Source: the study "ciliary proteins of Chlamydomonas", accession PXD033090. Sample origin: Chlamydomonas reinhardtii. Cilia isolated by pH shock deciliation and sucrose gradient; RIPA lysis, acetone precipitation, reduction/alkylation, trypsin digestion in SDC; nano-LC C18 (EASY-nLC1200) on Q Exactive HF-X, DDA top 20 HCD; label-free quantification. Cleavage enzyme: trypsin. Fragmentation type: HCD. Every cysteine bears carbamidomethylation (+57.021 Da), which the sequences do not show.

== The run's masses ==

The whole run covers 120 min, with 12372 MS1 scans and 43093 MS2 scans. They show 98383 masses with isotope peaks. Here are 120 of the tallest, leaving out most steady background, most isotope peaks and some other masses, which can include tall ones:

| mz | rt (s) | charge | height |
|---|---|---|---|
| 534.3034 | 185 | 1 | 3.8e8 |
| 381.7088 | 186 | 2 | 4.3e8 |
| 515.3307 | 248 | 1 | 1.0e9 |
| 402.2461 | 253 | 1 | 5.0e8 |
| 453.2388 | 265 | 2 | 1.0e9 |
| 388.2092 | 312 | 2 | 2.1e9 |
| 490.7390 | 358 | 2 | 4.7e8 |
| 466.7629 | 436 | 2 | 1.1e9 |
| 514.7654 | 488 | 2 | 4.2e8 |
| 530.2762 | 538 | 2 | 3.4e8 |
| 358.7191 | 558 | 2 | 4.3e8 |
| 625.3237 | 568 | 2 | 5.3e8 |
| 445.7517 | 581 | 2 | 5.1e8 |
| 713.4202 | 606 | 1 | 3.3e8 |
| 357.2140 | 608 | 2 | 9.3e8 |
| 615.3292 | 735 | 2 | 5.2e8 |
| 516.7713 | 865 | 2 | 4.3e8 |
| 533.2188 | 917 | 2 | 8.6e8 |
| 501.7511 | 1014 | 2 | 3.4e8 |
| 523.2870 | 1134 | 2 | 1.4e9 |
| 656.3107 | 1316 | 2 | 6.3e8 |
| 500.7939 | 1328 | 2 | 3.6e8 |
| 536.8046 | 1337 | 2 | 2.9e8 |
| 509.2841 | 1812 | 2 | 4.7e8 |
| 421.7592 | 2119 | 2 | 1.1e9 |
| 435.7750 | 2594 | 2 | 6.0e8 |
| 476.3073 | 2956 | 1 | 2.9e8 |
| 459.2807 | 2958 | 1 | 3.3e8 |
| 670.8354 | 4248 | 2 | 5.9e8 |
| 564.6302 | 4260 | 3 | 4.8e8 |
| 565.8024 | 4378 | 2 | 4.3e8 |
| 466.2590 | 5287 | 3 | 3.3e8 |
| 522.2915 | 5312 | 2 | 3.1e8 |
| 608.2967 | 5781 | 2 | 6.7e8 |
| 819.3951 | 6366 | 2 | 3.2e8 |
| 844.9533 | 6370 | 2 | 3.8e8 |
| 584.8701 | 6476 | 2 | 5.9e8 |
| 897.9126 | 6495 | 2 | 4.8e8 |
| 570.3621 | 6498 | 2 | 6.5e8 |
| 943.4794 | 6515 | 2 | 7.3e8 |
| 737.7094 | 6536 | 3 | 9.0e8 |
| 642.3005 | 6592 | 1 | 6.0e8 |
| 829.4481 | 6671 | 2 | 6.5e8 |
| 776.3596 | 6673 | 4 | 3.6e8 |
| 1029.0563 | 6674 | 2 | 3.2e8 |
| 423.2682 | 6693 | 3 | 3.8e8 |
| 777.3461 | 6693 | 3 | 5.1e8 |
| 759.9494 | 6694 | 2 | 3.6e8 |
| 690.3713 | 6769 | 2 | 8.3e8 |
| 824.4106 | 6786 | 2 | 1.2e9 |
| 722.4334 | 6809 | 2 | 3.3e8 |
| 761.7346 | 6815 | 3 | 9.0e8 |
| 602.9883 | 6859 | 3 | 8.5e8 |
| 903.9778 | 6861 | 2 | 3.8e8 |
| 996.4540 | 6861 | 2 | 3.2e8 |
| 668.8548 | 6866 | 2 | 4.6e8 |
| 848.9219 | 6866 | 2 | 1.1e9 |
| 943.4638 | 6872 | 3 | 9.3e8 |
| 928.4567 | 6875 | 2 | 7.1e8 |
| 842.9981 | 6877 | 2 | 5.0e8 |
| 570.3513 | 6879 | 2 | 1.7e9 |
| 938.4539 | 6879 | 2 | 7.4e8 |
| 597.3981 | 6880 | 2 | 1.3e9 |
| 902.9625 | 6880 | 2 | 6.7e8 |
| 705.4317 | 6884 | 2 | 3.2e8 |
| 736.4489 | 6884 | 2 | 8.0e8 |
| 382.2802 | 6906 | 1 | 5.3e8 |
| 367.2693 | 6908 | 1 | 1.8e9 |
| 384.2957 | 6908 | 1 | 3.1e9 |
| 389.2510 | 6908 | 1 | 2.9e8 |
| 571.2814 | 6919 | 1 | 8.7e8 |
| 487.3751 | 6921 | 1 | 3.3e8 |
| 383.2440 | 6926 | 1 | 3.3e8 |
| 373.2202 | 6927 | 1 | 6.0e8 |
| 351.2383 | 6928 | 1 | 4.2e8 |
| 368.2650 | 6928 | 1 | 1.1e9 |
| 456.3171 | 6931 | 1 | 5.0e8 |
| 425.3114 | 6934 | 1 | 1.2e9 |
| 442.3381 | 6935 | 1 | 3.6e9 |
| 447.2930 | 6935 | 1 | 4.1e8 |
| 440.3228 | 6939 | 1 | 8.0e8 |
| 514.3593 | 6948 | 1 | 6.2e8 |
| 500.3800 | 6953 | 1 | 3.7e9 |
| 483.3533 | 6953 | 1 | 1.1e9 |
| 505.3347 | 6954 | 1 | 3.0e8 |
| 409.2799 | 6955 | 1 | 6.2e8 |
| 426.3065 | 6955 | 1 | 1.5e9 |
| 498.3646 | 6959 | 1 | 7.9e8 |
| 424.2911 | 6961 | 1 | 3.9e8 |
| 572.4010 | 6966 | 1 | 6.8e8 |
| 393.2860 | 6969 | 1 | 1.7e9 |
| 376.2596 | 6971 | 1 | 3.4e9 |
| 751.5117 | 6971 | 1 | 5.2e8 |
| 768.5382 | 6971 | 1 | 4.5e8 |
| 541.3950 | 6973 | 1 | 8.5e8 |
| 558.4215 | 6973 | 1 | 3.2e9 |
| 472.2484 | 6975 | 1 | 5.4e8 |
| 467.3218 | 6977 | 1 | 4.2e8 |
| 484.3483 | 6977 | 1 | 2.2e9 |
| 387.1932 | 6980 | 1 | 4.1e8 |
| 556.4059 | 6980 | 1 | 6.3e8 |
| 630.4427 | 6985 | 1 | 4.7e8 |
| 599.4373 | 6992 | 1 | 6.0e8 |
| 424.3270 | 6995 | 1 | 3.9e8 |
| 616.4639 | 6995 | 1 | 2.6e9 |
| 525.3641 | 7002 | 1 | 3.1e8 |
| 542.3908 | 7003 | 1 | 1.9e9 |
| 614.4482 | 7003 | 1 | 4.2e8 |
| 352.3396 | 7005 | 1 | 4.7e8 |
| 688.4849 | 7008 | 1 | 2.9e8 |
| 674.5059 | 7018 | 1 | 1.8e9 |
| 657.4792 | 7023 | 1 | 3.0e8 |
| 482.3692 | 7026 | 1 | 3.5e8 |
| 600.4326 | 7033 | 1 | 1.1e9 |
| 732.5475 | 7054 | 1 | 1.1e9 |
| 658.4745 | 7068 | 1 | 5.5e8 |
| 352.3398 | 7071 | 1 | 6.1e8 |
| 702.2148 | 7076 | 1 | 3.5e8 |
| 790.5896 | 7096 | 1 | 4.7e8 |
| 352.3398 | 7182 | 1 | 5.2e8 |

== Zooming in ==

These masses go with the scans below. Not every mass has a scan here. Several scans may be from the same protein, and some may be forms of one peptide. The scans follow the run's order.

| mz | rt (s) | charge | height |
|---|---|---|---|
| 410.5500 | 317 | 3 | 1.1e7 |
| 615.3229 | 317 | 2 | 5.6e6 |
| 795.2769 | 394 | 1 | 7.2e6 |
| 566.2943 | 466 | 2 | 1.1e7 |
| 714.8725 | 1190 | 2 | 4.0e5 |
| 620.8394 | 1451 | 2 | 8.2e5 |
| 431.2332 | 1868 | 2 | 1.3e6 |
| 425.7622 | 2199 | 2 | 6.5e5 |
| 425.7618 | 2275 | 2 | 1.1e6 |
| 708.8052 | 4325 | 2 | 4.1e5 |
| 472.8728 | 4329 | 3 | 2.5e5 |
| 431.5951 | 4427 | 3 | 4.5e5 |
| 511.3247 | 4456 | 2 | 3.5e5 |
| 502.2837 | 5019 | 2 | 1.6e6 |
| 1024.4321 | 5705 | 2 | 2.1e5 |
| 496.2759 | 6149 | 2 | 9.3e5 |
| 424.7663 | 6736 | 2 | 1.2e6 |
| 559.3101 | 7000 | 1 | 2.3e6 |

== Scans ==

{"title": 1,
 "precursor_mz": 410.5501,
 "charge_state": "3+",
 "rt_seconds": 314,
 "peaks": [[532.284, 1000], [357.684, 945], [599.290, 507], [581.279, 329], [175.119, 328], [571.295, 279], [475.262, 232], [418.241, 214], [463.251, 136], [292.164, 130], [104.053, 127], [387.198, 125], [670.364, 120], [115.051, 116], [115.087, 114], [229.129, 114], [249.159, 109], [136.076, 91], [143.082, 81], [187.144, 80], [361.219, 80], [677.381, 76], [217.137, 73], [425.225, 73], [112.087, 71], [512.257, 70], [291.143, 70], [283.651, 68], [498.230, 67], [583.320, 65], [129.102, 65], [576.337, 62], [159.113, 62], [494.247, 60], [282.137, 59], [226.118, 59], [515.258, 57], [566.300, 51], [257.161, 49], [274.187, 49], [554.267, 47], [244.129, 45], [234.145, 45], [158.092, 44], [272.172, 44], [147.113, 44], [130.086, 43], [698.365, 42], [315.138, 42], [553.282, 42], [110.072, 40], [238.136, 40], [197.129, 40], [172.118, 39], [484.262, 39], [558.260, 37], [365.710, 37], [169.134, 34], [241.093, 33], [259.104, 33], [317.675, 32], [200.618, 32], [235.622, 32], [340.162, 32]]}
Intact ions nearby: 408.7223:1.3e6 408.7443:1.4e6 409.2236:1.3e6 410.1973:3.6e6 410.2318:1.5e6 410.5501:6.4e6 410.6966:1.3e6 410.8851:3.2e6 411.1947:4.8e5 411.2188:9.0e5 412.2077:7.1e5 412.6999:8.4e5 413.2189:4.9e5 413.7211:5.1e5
First choice: RPGGGSSVGGGSVR
Conf.: 99%
Close rivals: none
Source protein: EF-hand domain-containing protein (CHLRE_16g652400v5, A0A2K3CSY2)
Assigned peaks: y6 = 532.28 | b7 = 599.29 | b7-H2O = 581.28 | y1 = 175.12 | a7 = 571.30 | y5 = 475.26 | y4 = 418.24 | int GG = 115.05 | y5-H2O++ = 229.13 | y3 = 361.22 | b5 = 425.23 | imm. R-NH3 = 112.09 | b6 = 512.26 | b7-H2O++ = 291.14 | b6-H2O = 494.25 | int SVG-H2O = 226.12 | y6-NH3 = 515.26 | y2-NH3 = 257.16 | y2 = 274.19 | int SVG = 244.13 | y1-NH3 = 158.09 | y5++ = 238.14 | a6 = 484.26 | int GGGS = 259.10 | y4-H2O++ = 200.62

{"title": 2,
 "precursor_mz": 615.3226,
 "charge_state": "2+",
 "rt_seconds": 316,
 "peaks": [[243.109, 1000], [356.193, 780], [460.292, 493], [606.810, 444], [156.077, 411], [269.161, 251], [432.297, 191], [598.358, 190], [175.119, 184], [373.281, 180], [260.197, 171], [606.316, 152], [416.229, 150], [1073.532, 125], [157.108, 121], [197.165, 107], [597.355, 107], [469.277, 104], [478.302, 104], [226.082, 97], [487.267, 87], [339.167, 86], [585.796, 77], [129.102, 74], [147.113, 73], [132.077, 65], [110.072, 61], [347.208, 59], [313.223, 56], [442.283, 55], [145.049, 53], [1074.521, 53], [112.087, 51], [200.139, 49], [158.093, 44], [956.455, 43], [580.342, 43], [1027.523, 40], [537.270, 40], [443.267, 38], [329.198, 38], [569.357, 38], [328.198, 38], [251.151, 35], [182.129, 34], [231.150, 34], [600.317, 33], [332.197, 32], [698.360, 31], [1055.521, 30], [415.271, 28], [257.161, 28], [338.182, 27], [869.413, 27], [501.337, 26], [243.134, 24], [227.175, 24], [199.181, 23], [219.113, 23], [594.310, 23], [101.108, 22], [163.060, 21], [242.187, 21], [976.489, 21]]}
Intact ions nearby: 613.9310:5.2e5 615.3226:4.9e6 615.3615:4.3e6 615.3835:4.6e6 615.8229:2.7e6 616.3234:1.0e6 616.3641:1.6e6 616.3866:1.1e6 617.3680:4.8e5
First choice: RPGGGSSVGGGSVR
Conf.: 90%
Close rivals: none
Source protein: EF-hand domain-containing protein (CHLRE_16g652400v5, A0A2K3CSY2)
Assigned peaks: precursor-NH3++ = 606.81 | y1 = 175.12 | precursor-H2O++ = 606.32 | y13 = 1073.53 | y1-H2O = 157.11 | imm. R-NH3 = 112.09 | y1-NH3 = 158.09 | b12 = 956.46 | a13 = 1027.52 | y13++ = 537.27 | b8 = 698.36 | b13 = 1055.52 | y2-NH3 = 257.16

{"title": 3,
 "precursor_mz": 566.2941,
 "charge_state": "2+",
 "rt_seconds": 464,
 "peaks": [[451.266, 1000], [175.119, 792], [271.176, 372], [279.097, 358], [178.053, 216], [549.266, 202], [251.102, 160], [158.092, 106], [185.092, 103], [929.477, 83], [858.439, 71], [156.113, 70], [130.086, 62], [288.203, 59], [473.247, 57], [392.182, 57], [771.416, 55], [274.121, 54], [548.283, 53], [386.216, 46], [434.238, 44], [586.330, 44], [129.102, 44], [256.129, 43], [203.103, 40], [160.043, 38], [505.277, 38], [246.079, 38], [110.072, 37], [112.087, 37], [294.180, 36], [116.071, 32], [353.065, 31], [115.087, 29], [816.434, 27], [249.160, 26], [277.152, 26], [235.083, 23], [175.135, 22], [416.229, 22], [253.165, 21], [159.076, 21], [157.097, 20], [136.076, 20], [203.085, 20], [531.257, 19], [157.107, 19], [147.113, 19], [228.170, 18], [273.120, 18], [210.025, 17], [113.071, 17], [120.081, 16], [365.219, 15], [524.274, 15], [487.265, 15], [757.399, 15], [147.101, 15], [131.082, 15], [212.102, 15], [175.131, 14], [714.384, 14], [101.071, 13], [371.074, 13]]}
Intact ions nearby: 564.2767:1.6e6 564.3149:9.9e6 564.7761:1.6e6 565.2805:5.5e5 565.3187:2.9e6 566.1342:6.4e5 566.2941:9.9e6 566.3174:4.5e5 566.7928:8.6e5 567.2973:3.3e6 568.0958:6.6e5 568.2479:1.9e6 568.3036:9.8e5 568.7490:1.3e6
First choice: TTASGQLSPNR
Conf.: 99%
Close rivals: none
Source protein: Uncharacterized protein (CHLRE_11g479550v5, A0A2K3D8K9)
Assigned peaks: y1 = 175.12 | y1-NH3 = 158.09 | b2-H2O = 185.09 | y9 = 929.48 | y8 = 858.44 | y4 = 473.25 | y7 = 771.42 | y3 = 386.22 | y5 = 586.33 | b3-H2O = 256.13 | b2 = 203.10 | imm. R-NH3 = 112.09 | y1-H2O = 157.11 | int SGQ = 273.12 | y6 = 714.38 | imm. Q = 101.07

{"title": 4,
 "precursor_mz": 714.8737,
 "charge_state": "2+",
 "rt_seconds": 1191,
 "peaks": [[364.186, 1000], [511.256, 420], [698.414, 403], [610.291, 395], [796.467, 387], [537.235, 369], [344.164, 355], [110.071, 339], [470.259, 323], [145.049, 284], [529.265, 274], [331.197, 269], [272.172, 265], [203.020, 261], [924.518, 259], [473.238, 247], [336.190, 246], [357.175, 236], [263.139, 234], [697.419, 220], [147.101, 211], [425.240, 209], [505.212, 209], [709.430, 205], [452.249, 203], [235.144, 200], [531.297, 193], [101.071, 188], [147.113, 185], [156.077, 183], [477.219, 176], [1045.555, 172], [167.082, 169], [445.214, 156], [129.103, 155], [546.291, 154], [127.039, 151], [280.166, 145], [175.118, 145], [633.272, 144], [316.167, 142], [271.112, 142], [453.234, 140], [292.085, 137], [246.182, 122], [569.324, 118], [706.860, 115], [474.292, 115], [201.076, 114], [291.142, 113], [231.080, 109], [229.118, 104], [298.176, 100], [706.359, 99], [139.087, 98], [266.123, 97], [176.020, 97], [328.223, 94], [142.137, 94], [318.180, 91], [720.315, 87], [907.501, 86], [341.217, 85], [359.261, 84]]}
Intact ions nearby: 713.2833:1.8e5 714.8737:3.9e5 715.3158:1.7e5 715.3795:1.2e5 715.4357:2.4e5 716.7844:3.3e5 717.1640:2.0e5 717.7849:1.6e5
First choice: [Gln->pyro-Glu]-QQQHQSPVLQPR
Conf.: 99%
Close rivals: none
Source protein: Uncharacterized protein (CHLRE_11g479550v5, A0A2K3D8K9)
Assigned peaks: y7 = 796.47 | imm. H = 110.07 | y2 = 272.17 | y8 = 924.52 | b4 = 505.21 | y6 = 709.43 | y9++ = 531.30 | imm. Q = 101.07 | a4 = 477.22 | y1 = 175.12 | b5 = 633.27 | precursor-NH3++ isotope = 706.86 | precursor-NH3++ = 706.36 | b6 = 720.32 | y8-NH3 = 907.50

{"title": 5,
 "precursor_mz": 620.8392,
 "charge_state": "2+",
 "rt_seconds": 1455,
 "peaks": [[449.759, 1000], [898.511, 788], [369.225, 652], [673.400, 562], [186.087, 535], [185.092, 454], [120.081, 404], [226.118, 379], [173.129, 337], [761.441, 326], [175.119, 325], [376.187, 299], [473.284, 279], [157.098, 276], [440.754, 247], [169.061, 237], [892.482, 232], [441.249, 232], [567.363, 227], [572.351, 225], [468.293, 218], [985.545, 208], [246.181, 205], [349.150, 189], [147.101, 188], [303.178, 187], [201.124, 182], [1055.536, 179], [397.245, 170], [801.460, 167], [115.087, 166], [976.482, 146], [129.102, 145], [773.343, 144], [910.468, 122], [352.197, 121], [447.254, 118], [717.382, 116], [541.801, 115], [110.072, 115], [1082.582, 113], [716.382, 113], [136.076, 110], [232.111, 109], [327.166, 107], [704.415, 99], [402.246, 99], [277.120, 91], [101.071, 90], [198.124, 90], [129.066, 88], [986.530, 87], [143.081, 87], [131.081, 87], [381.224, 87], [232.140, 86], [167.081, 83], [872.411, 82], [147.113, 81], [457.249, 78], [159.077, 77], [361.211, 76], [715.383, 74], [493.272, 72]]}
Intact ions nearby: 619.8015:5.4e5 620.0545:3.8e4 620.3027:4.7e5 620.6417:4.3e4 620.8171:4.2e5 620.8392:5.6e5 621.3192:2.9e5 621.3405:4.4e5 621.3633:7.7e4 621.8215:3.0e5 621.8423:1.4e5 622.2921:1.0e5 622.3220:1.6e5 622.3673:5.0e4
First choice: ASPSPQTVAVAGR
Conf.: 99%
Close rivals: none
Source protein: Uncharacterized protein (CHLRE_11g479550v5, A0A2K3D8K9)
Assigned peaks: y9++ = 449.76 | y9 = 898.51 | y7 = 673.40 | y1 = 175.12 | y5 = 473.28 | y9-H2O++ = 440.75 | y9-NH3++ = 441.25 | y6 = 572.35 | y10 = 985.55 | y3 = 303.18 | y8 = 801.46 | y11++ = 541.80 | int PQT = 327.17 | y4 = 402.25 | imm. Q = 101.07 | a2 = 131.08 | y2 = 232.14 | b2 = 159.08 | y10++ = 493.27
Likely also present: GQYMGHVVPPR, 2+, precursor 620.82. Ions: b2 = 186.09 | b3 = 349.15 | y3 = 369.23 | y4 = 468.29 | y5 = 567.36 | y7 = 761.44 | b7 = 773.34 | b8 = 872.41 | y8 = 892.48

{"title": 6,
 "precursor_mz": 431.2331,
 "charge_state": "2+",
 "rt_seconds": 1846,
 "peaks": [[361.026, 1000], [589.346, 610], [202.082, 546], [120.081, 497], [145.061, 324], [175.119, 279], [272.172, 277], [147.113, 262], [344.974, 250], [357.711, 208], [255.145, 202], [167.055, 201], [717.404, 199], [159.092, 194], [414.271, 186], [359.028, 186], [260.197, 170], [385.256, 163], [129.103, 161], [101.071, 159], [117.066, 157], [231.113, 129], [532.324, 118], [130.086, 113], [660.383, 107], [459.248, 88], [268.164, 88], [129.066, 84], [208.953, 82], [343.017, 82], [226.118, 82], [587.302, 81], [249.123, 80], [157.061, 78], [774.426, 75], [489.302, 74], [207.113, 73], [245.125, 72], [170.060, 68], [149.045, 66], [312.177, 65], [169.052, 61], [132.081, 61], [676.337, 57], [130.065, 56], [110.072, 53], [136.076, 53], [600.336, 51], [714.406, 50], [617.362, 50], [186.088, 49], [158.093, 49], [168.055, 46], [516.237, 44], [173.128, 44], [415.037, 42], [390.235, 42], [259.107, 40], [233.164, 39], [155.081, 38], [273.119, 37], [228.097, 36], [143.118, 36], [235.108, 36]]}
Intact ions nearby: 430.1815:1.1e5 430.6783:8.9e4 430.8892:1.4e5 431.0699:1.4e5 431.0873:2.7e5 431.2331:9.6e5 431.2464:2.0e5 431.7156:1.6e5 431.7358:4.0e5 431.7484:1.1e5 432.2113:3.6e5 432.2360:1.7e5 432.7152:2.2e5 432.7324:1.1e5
First choice: SGGAGFLPR
Conf.: 99%
Close rivals: none
Source protein: Uncharacterized protein (CHLRE_11g479550v5, A0A2K3D8K9)
Assigned peaks: y5 = 589.35 | b3 = 202.08 | imm. F = 120.08 | b2 = 145.06 | y1 = 175.12 | y2 = 272.17 | y2-NH3 = 255.15 | y7 = 717.40 | y3 = 385.26 | int GA-CO = 101.07 | a2 = 117.07 | y4 = 532.32 | y6 = 660.38 | int GA = 129.07 | y8 = 774.43 | a4 = 245.13 | int GGA = 186.09 | y1-NH3 = 158.09 | b4 = 273.12

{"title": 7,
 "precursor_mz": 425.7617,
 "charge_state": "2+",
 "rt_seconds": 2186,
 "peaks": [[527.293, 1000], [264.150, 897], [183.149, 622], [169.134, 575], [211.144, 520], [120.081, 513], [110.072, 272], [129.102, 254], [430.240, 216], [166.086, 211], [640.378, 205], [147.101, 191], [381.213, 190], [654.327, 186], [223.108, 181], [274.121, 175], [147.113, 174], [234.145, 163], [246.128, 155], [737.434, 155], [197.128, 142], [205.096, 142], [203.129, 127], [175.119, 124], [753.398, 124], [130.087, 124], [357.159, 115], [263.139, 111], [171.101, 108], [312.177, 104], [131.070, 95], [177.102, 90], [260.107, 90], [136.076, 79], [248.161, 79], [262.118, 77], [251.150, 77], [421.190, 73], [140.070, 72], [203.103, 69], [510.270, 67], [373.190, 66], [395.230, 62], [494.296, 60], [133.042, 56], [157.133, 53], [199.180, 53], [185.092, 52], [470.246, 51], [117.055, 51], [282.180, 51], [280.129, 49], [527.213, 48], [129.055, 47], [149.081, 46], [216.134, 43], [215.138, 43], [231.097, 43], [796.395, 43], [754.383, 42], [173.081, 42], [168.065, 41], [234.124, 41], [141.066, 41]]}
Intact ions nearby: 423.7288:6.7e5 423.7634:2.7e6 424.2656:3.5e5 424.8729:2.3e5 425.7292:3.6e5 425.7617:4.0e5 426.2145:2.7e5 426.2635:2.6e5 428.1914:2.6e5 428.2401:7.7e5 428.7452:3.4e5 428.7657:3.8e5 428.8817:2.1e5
First choice: IPLPPSAR
Conf.: 99%
Close rivals: none
Source protein: EF-hand domain-containing protein (CHLRE_16g652400v5, A0A2K3CSY2)
Assigned peaks: y5 = 527.29 | y5++ = 264.15 | a2 = 183.15 | b2 = 211.14 | y4 = 430.24 | y6 = 640.38 | y7 = 737.43 | y1 = 175.12 | y6-NH3++ = 312.18 | y5-NH3 = 510.27 | int LPPS = 395.23

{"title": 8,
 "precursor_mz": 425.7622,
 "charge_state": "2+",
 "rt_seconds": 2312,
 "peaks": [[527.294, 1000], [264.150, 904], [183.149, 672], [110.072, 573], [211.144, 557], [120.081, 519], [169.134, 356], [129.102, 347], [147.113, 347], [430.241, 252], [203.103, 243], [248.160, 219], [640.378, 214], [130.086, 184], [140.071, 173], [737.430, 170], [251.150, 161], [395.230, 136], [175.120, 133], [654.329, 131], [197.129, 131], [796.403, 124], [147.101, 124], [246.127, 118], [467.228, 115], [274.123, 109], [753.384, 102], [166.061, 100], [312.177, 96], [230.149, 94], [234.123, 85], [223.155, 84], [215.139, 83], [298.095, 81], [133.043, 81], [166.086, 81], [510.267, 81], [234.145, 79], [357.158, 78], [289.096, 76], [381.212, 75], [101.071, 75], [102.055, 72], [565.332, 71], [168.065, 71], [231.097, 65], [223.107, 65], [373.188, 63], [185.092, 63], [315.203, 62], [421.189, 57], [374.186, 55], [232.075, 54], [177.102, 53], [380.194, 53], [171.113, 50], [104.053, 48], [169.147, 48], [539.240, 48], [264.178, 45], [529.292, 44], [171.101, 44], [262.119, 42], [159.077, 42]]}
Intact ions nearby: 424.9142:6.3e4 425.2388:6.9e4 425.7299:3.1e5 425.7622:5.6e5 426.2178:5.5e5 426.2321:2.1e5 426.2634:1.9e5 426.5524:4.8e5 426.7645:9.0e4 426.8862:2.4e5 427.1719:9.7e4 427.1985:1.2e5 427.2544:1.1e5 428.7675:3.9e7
Same precursor as scan 7, but 2 min later. Shared peaks include that scan's b2, y1, y4, y5, y5++, y6 and y7.
First choice: IPLPPSAR
Conf.: 99%
Close rivals: none
Source protein: EF-hand domain-containing protein (CHLRE_16g652400v5, A0A2K3CSY2)
Assigned peaks: y5 = 527.29 | y5++ = 264.15 | a2 = 183.15 | b2 = 211.14 | y4 = 430.24 | y6 = 640.38 | y7 = 737.43 | int LPPS = 395.23 | y1 = 175.12 | y6-NH3++ = 312.18 | y5-NH3 = 510.27

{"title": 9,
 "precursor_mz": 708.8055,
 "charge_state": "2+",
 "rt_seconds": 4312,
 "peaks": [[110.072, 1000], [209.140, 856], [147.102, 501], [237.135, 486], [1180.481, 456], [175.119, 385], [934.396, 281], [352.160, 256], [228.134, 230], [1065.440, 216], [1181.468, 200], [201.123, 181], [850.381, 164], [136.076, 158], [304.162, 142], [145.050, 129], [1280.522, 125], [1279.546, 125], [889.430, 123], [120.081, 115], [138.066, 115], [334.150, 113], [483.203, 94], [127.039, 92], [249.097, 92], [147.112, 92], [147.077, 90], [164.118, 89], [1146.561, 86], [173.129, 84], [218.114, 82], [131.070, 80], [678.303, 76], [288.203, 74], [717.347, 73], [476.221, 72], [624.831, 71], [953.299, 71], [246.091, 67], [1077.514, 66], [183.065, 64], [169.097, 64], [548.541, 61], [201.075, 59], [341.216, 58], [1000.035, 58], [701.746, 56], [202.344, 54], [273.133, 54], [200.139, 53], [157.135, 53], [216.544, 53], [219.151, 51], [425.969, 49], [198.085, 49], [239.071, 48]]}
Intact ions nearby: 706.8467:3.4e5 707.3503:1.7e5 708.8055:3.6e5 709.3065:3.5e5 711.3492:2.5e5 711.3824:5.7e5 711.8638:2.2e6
First choice: HVDMPMTEWDR
Conf.: 99%
Close rivals: none
Source protein: Uncharacterized protein (CHLRE_11g479550v5, A0A2K3D8K9)
Assigned peaks: imm. H = 110.07 | a2 = 209.14 | b2 = 237.14 | y9 = 1180.48 | y1 = 175.12 | y7 = 934.40 | b3 = 352.16 | y8 = 1065.44 | y10 = 1279.55 | b3-H2O = 334.15 | b4 = 483.20 | y3 = 476.22

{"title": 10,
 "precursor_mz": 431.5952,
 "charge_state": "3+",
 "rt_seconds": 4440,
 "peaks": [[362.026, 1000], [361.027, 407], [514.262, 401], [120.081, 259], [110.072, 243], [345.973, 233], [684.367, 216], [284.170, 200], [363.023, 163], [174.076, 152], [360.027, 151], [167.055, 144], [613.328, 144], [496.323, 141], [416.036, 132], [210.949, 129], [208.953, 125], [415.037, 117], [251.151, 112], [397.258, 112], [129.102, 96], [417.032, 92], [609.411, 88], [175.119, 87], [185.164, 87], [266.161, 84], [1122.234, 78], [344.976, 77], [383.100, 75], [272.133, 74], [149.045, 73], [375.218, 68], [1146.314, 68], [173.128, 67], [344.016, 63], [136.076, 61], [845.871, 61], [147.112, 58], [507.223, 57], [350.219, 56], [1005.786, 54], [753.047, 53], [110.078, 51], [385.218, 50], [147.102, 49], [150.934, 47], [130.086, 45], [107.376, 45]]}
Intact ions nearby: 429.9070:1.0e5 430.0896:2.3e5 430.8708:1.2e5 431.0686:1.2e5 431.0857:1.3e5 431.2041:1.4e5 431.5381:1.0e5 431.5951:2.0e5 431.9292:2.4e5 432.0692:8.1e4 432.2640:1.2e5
First choice: DRLEVALVLHK
Conf.: 99%
Close rivals: none
Source protein: EF-hand domain-containing protein (CHLRE_16g652400v5, A0A2K3CSY2)
Assigned peaks: b4 = 514.26 | imm. H = 110.07 | b6 = 684.37 | y2 = 284.17 | b5 = 613.33 | y4 = 496.32 | y3 = 397.26 | y1-H2O = 129.10 | y5 = 609.41 | y2-H2O = 266.16 | b2 = 272.13 | y1 = 147.11 | int VLH = 350.22 | b3 = 385.22 | y1-NH3 = 130.09

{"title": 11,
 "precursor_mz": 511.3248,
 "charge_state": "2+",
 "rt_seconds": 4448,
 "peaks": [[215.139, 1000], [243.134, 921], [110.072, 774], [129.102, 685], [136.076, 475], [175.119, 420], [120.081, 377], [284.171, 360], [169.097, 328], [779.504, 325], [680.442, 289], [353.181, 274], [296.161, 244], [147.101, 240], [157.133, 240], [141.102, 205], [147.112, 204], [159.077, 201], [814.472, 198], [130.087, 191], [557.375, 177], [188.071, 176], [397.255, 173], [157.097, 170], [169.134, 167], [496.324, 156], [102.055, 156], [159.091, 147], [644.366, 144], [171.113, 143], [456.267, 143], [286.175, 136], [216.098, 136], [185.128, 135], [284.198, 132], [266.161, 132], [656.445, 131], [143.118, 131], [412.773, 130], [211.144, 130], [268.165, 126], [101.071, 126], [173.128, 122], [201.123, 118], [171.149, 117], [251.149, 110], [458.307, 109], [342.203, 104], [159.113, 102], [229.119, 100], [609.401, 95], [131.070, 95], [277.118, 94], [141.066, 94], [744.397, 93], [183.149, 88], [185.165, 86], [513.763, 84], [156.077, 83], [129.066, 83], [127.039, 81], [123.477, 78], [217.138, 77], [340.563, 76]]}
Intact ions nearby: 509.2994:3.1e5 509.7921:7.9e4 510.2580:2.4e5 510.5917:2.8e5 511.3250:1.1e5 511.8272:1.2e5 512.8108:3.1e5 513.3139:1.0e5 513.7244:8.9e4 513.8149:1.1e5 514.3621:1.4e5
Compared with scan 10, this peptide measures about 271.13 Da lighter. Recurring here: scan 10's y1, y2, y3, y4 and y5. Shifted by that mass: that scan's b4 to 243.13 (b2 here), b5 to 342.20 (b3 here).
First choice: LEVALVLHK
Conf.: 99%
Close rivals: none
Source protein: EF-hand domain-containing protein (CHLRE_16g652400v5, A0A2K3CSY2)
Assigned peaks: a2 = 215.14 | b2 = 243.13 | imm. H = 110.07 | y1-H2O = 129.10 | y2 = 284.17 | y7 = 779.50 | y6 = 680.44 | y1 = 147.11 | y1-NH3 = 130.09 | y3 = 397.26 | y4 = 496.32 | imm. E = 102.06 | int VAL = 284.20 | y2-H2O = 266.16 | b3 = 342.20 | y5 = 609.40

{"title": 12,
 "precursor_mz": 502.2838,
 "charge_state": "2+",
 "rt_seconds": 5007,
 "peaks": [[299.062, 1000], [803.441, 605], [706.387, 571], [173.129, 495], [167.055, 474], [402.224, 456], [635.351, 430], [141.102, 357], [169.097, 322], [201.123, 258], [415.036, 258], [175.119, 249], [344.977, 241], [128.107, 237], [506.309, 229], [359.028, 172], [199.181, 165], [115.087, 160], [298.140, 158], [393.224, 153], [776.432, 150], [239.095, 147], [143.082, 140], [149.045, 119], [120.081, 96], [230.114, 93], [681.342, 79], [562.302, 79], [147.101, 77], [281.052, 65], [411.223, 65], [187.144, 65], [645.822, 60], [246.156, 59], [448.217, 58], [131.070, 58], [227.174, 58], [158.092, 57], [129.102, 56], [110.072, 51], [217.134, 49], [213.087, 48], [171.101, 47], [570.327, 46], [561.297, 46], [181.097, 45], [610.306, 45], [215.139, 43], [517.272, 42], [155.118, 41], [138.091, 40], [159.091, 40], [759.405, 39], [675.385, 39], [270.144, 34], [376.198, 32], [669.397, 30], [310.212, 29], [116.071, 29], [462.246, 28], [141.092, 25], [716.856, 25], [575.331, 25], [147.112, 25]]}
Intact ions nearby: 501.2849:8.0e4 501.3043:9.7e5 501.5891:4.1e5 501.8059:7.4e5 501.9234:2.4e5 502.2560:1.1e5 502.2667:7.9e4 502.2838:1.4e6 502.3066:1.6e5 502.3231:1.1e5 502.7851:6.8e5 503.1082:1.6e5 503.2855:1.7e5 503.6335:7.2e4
First choice: VTPAELFAR
Conf.: 99%
Close rivals: none
Source protein: EF-hand domain-containing protein (CHLRE_16g652400v5, A0A2K3CSY2)
Assigned peaks: y7 = 803.44 | y6 = 706.39 | a2 = 173.13 | y7++ = 402.22 | y5 = 635.35 | b2 = 201.12 | y1 = 175.12 | y4 = 506.31 | int PAE = 298.14 | y3 = 393.22 | imm. F = 120.08 | int PAEL = 411.22 | y2 = 246.16 | y1-NH3 = 158.09 | int TPA = 270.14 | y3-NH3 = 376.20

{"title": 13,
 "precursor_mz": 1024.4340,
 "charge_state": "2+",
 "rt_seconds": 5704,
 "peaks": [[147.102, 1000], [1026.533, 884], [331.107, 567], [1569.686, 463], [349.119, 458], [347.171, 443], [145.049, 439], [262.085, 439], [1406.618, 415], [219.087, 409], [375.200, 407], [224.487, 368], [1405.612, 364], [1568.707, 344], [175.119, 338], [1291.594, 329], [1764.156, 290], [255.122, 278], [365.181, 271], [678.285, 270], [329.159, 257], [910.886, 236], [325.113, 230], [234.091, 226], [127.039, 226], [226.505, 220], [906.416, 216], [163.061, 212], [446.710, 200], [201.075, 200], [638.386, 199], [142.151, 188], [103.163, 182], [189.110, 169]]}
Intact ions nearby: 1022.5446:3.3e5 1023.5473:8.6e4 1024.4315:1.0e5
First choice: unidentified

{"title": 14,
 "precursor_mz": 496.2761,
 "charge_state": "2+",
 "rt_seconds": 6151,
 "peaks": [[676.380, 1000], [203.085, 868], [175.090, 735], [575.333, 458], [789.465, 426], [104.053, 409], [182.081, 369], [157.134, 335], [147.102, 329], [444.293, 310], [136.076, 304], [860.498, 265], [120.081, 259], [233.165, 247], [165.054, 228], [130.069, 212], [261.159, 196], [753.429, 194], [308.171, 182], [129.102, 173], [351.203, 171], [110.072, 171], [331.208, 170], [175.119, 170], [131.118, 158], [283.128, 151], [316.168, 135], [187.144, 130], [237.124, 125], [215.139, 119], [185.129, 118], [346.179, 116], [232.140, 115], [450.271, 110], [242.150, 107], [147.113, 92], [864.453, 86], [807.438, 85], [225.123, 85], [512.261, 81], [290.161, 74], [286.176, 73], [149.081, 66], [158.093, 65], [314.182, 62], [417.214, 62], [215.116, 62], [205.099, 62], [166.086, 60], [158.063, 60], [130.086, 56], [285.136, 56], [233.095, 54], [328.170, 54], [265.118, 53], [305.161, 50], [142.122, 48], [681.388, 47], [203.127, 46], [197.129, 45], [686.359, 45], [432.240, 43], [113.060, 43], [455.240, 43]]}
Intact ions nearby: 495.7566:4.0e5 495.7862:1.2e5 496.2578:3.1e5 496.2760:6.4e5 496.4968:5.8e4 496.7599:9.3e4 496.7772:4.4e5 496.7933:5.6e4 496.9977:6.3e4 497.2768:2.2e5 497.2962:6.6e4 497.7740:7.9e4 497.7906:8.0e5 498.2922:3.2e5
First choice: MAITMLVGR
Conf.: 99%
Close rivals: none
Source protein: EF-hand domain-containing protein (CHLRE_16g652400v5, A0A2K3CSY2)
Assigned peaks: y6 = 676.38 | b2 = 203.09 | a2 = 175.09 | y5 = 575.33 | y7 = 789.47 | imm. M = 104.05 | int AI-CO = 157.13 | y4 = 444.29 | y8 = 860.50 | y3 = 331.21 | y1 = 175.12 | b3 = 316.17 | int IT-CO = 187.14 | int IT = 215.14 | int AI = 185.13 | int ITM = 346.18 | y2 = 232.14 | int AIT = 286.18 | y1-NH3 = 158.09 | y3-NH3 = 314.18 | b4 = 417.21 | y2-NH3 = 215.12 | int TM-CO = 205.10 | int TM = 233.10 | int ITM-H2O = 328.17 | int IT-H2O = 197.13

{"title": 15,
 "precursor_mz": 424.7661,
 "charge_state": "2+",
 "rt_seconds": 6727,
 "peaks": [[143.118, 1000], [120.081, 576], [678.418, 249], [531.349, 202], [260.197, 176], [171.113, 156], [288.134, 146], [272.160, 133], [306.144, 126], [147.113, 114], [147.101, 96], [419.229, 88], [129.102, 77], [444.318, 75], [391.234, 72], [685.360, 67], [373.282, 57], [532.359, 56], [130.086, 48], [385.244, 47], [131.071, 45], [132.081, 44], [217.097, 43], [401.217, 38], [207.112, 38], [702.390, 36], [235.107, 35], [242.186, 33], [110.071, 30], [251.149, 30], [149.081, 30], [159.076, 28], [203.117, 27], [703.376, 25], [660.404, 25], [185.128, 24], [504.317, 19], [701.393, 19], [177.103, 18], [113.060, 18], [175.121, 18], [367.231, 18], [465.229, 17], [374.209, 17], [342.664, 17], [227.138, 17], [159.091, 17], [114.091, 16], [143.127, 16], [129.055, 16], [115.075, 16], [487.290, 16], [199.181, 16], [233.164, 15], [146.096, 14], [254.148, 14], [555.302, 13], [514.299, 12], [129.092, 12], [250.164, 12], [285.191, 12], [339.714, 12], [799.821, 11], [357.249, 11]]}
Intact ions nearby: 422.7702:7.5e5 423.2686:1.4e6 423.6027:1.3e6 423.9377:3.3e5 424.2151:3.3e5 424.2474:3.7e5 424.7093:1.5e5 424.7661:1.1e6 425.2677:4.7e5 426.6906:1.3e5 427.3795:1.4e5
First choice: GLFSALLK
Conf.: 99%
Close rivals: none
Source protein: Uncharacterized protein (CHLRE_11g479550v5, A0A2K3D8K9)
Assigned peaks: a2 = 143.12 | imm. F = 120.08 | y6 = 678.42 | y5 = 531.35 | y2 = 260.20 | b2 = 171.11 | int FSA-H2O = 288.13 | int SAL = 272.16 | int FSA = 306.14 | y1 = 147.11 | int LFSA = 419.23 | y1-H2O = 129.10 | y4 = 444.32 | y3 = 373.28 | y1-NH3 = 130.09 | int SALL = 385.24 | int FS-H2O = 217.10 | int FS-CO = 207.11 | int FS = 235.11 | y2-H2O = 242.19 | int SA = 159.08 | y6-H2O = 660.40 | int AL = 185.13 | int SAL-H2O = 254.15 | y6++ = 339.71

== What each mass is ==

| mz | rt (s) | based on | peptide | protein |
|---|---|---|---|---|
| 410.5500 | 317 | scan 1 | RPGGGSSVGGGSVR | EF-hand domain-containing protein (A0A2K3CSY2) |
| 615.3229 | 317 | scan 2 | RPGGGSSVGGGSVR | EF-hand domain-containing protein (A0A2K3CSY2) |
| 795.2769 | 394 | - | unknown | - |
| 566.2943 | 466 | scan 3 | TTASGQLSPNR | Uncharacterized protein (A0A2K3D8K9) |
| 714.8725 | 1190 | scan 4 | [Gln->pyro-Glu]-QQQHQSPVLQPR | Uncharacterized protein (A0A2K3D8K9) |
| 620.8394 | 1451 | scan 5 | ASPSPQTVAVAGR | Uncharacterized protein (A0A2K3D8K9) |
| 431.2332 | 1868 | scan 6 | SGGAGFLPR | Uncharacterized protein (A0A2K3D8K9) |
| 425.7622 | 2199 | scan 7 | IPLPPSAR | EF-hand domain-containing protein (A0A2K3CSY2) |
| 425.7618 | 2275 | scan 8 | IPLPPSAR | EF-hand domain-containing protein (A0A2K3CSY2) |
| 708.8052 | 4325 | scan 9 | HVDMPMTEWDR | Uncharacterized protein (A0A2K3D8K9) |
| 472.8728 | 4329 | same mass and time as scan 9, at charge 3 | HVDMPMTEWDR | Uncharacterized protein (A0A2K3D8K9) |
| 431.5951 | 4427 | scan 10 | DRLEVALVLHK | EF-hand domain-containing protein (A0A2K3CSY2) |
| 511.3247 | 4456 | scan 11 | LEVALVLHK | EF-hand domain-containing protein (A0A2K3CSY2) |
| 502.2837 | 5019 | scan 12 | VTPAELFAR | EF-hand domain-containing protein (A0A2K3CSY2) |
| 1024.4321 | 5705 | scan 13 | unknown | - |
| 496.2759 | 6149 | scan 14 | MAITMLVGR | EF-hand domain-containing protein (A0A2K3CSY2) |
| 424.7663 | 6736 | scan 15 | GLFSALLK | Uncharacterized protein (A0A2K3D8K9) |
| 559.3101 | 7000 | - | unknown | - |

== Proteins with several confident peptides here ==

- Scans 1, 2, 7, 8, 10, 11, 12 and 14: 6 peptides of EF-hand domain-containing protein (CHLRE_16g652400v5, A0A2K3CSY2). These scans cover residues 2190-2218, 2743-2756 and 2780-2787 of its 2863 residues.
- Scans 3, 4, 5, 6, 9 and 15: 6 peptides of Uncharacterized protein (CHLRE_11g479550v5, A0A2K3D8K9). These scans cover residues 478-485, 637-649, 695-705, 1056-1064, 1125-1135 and 1271-1282 of its 1357 residues.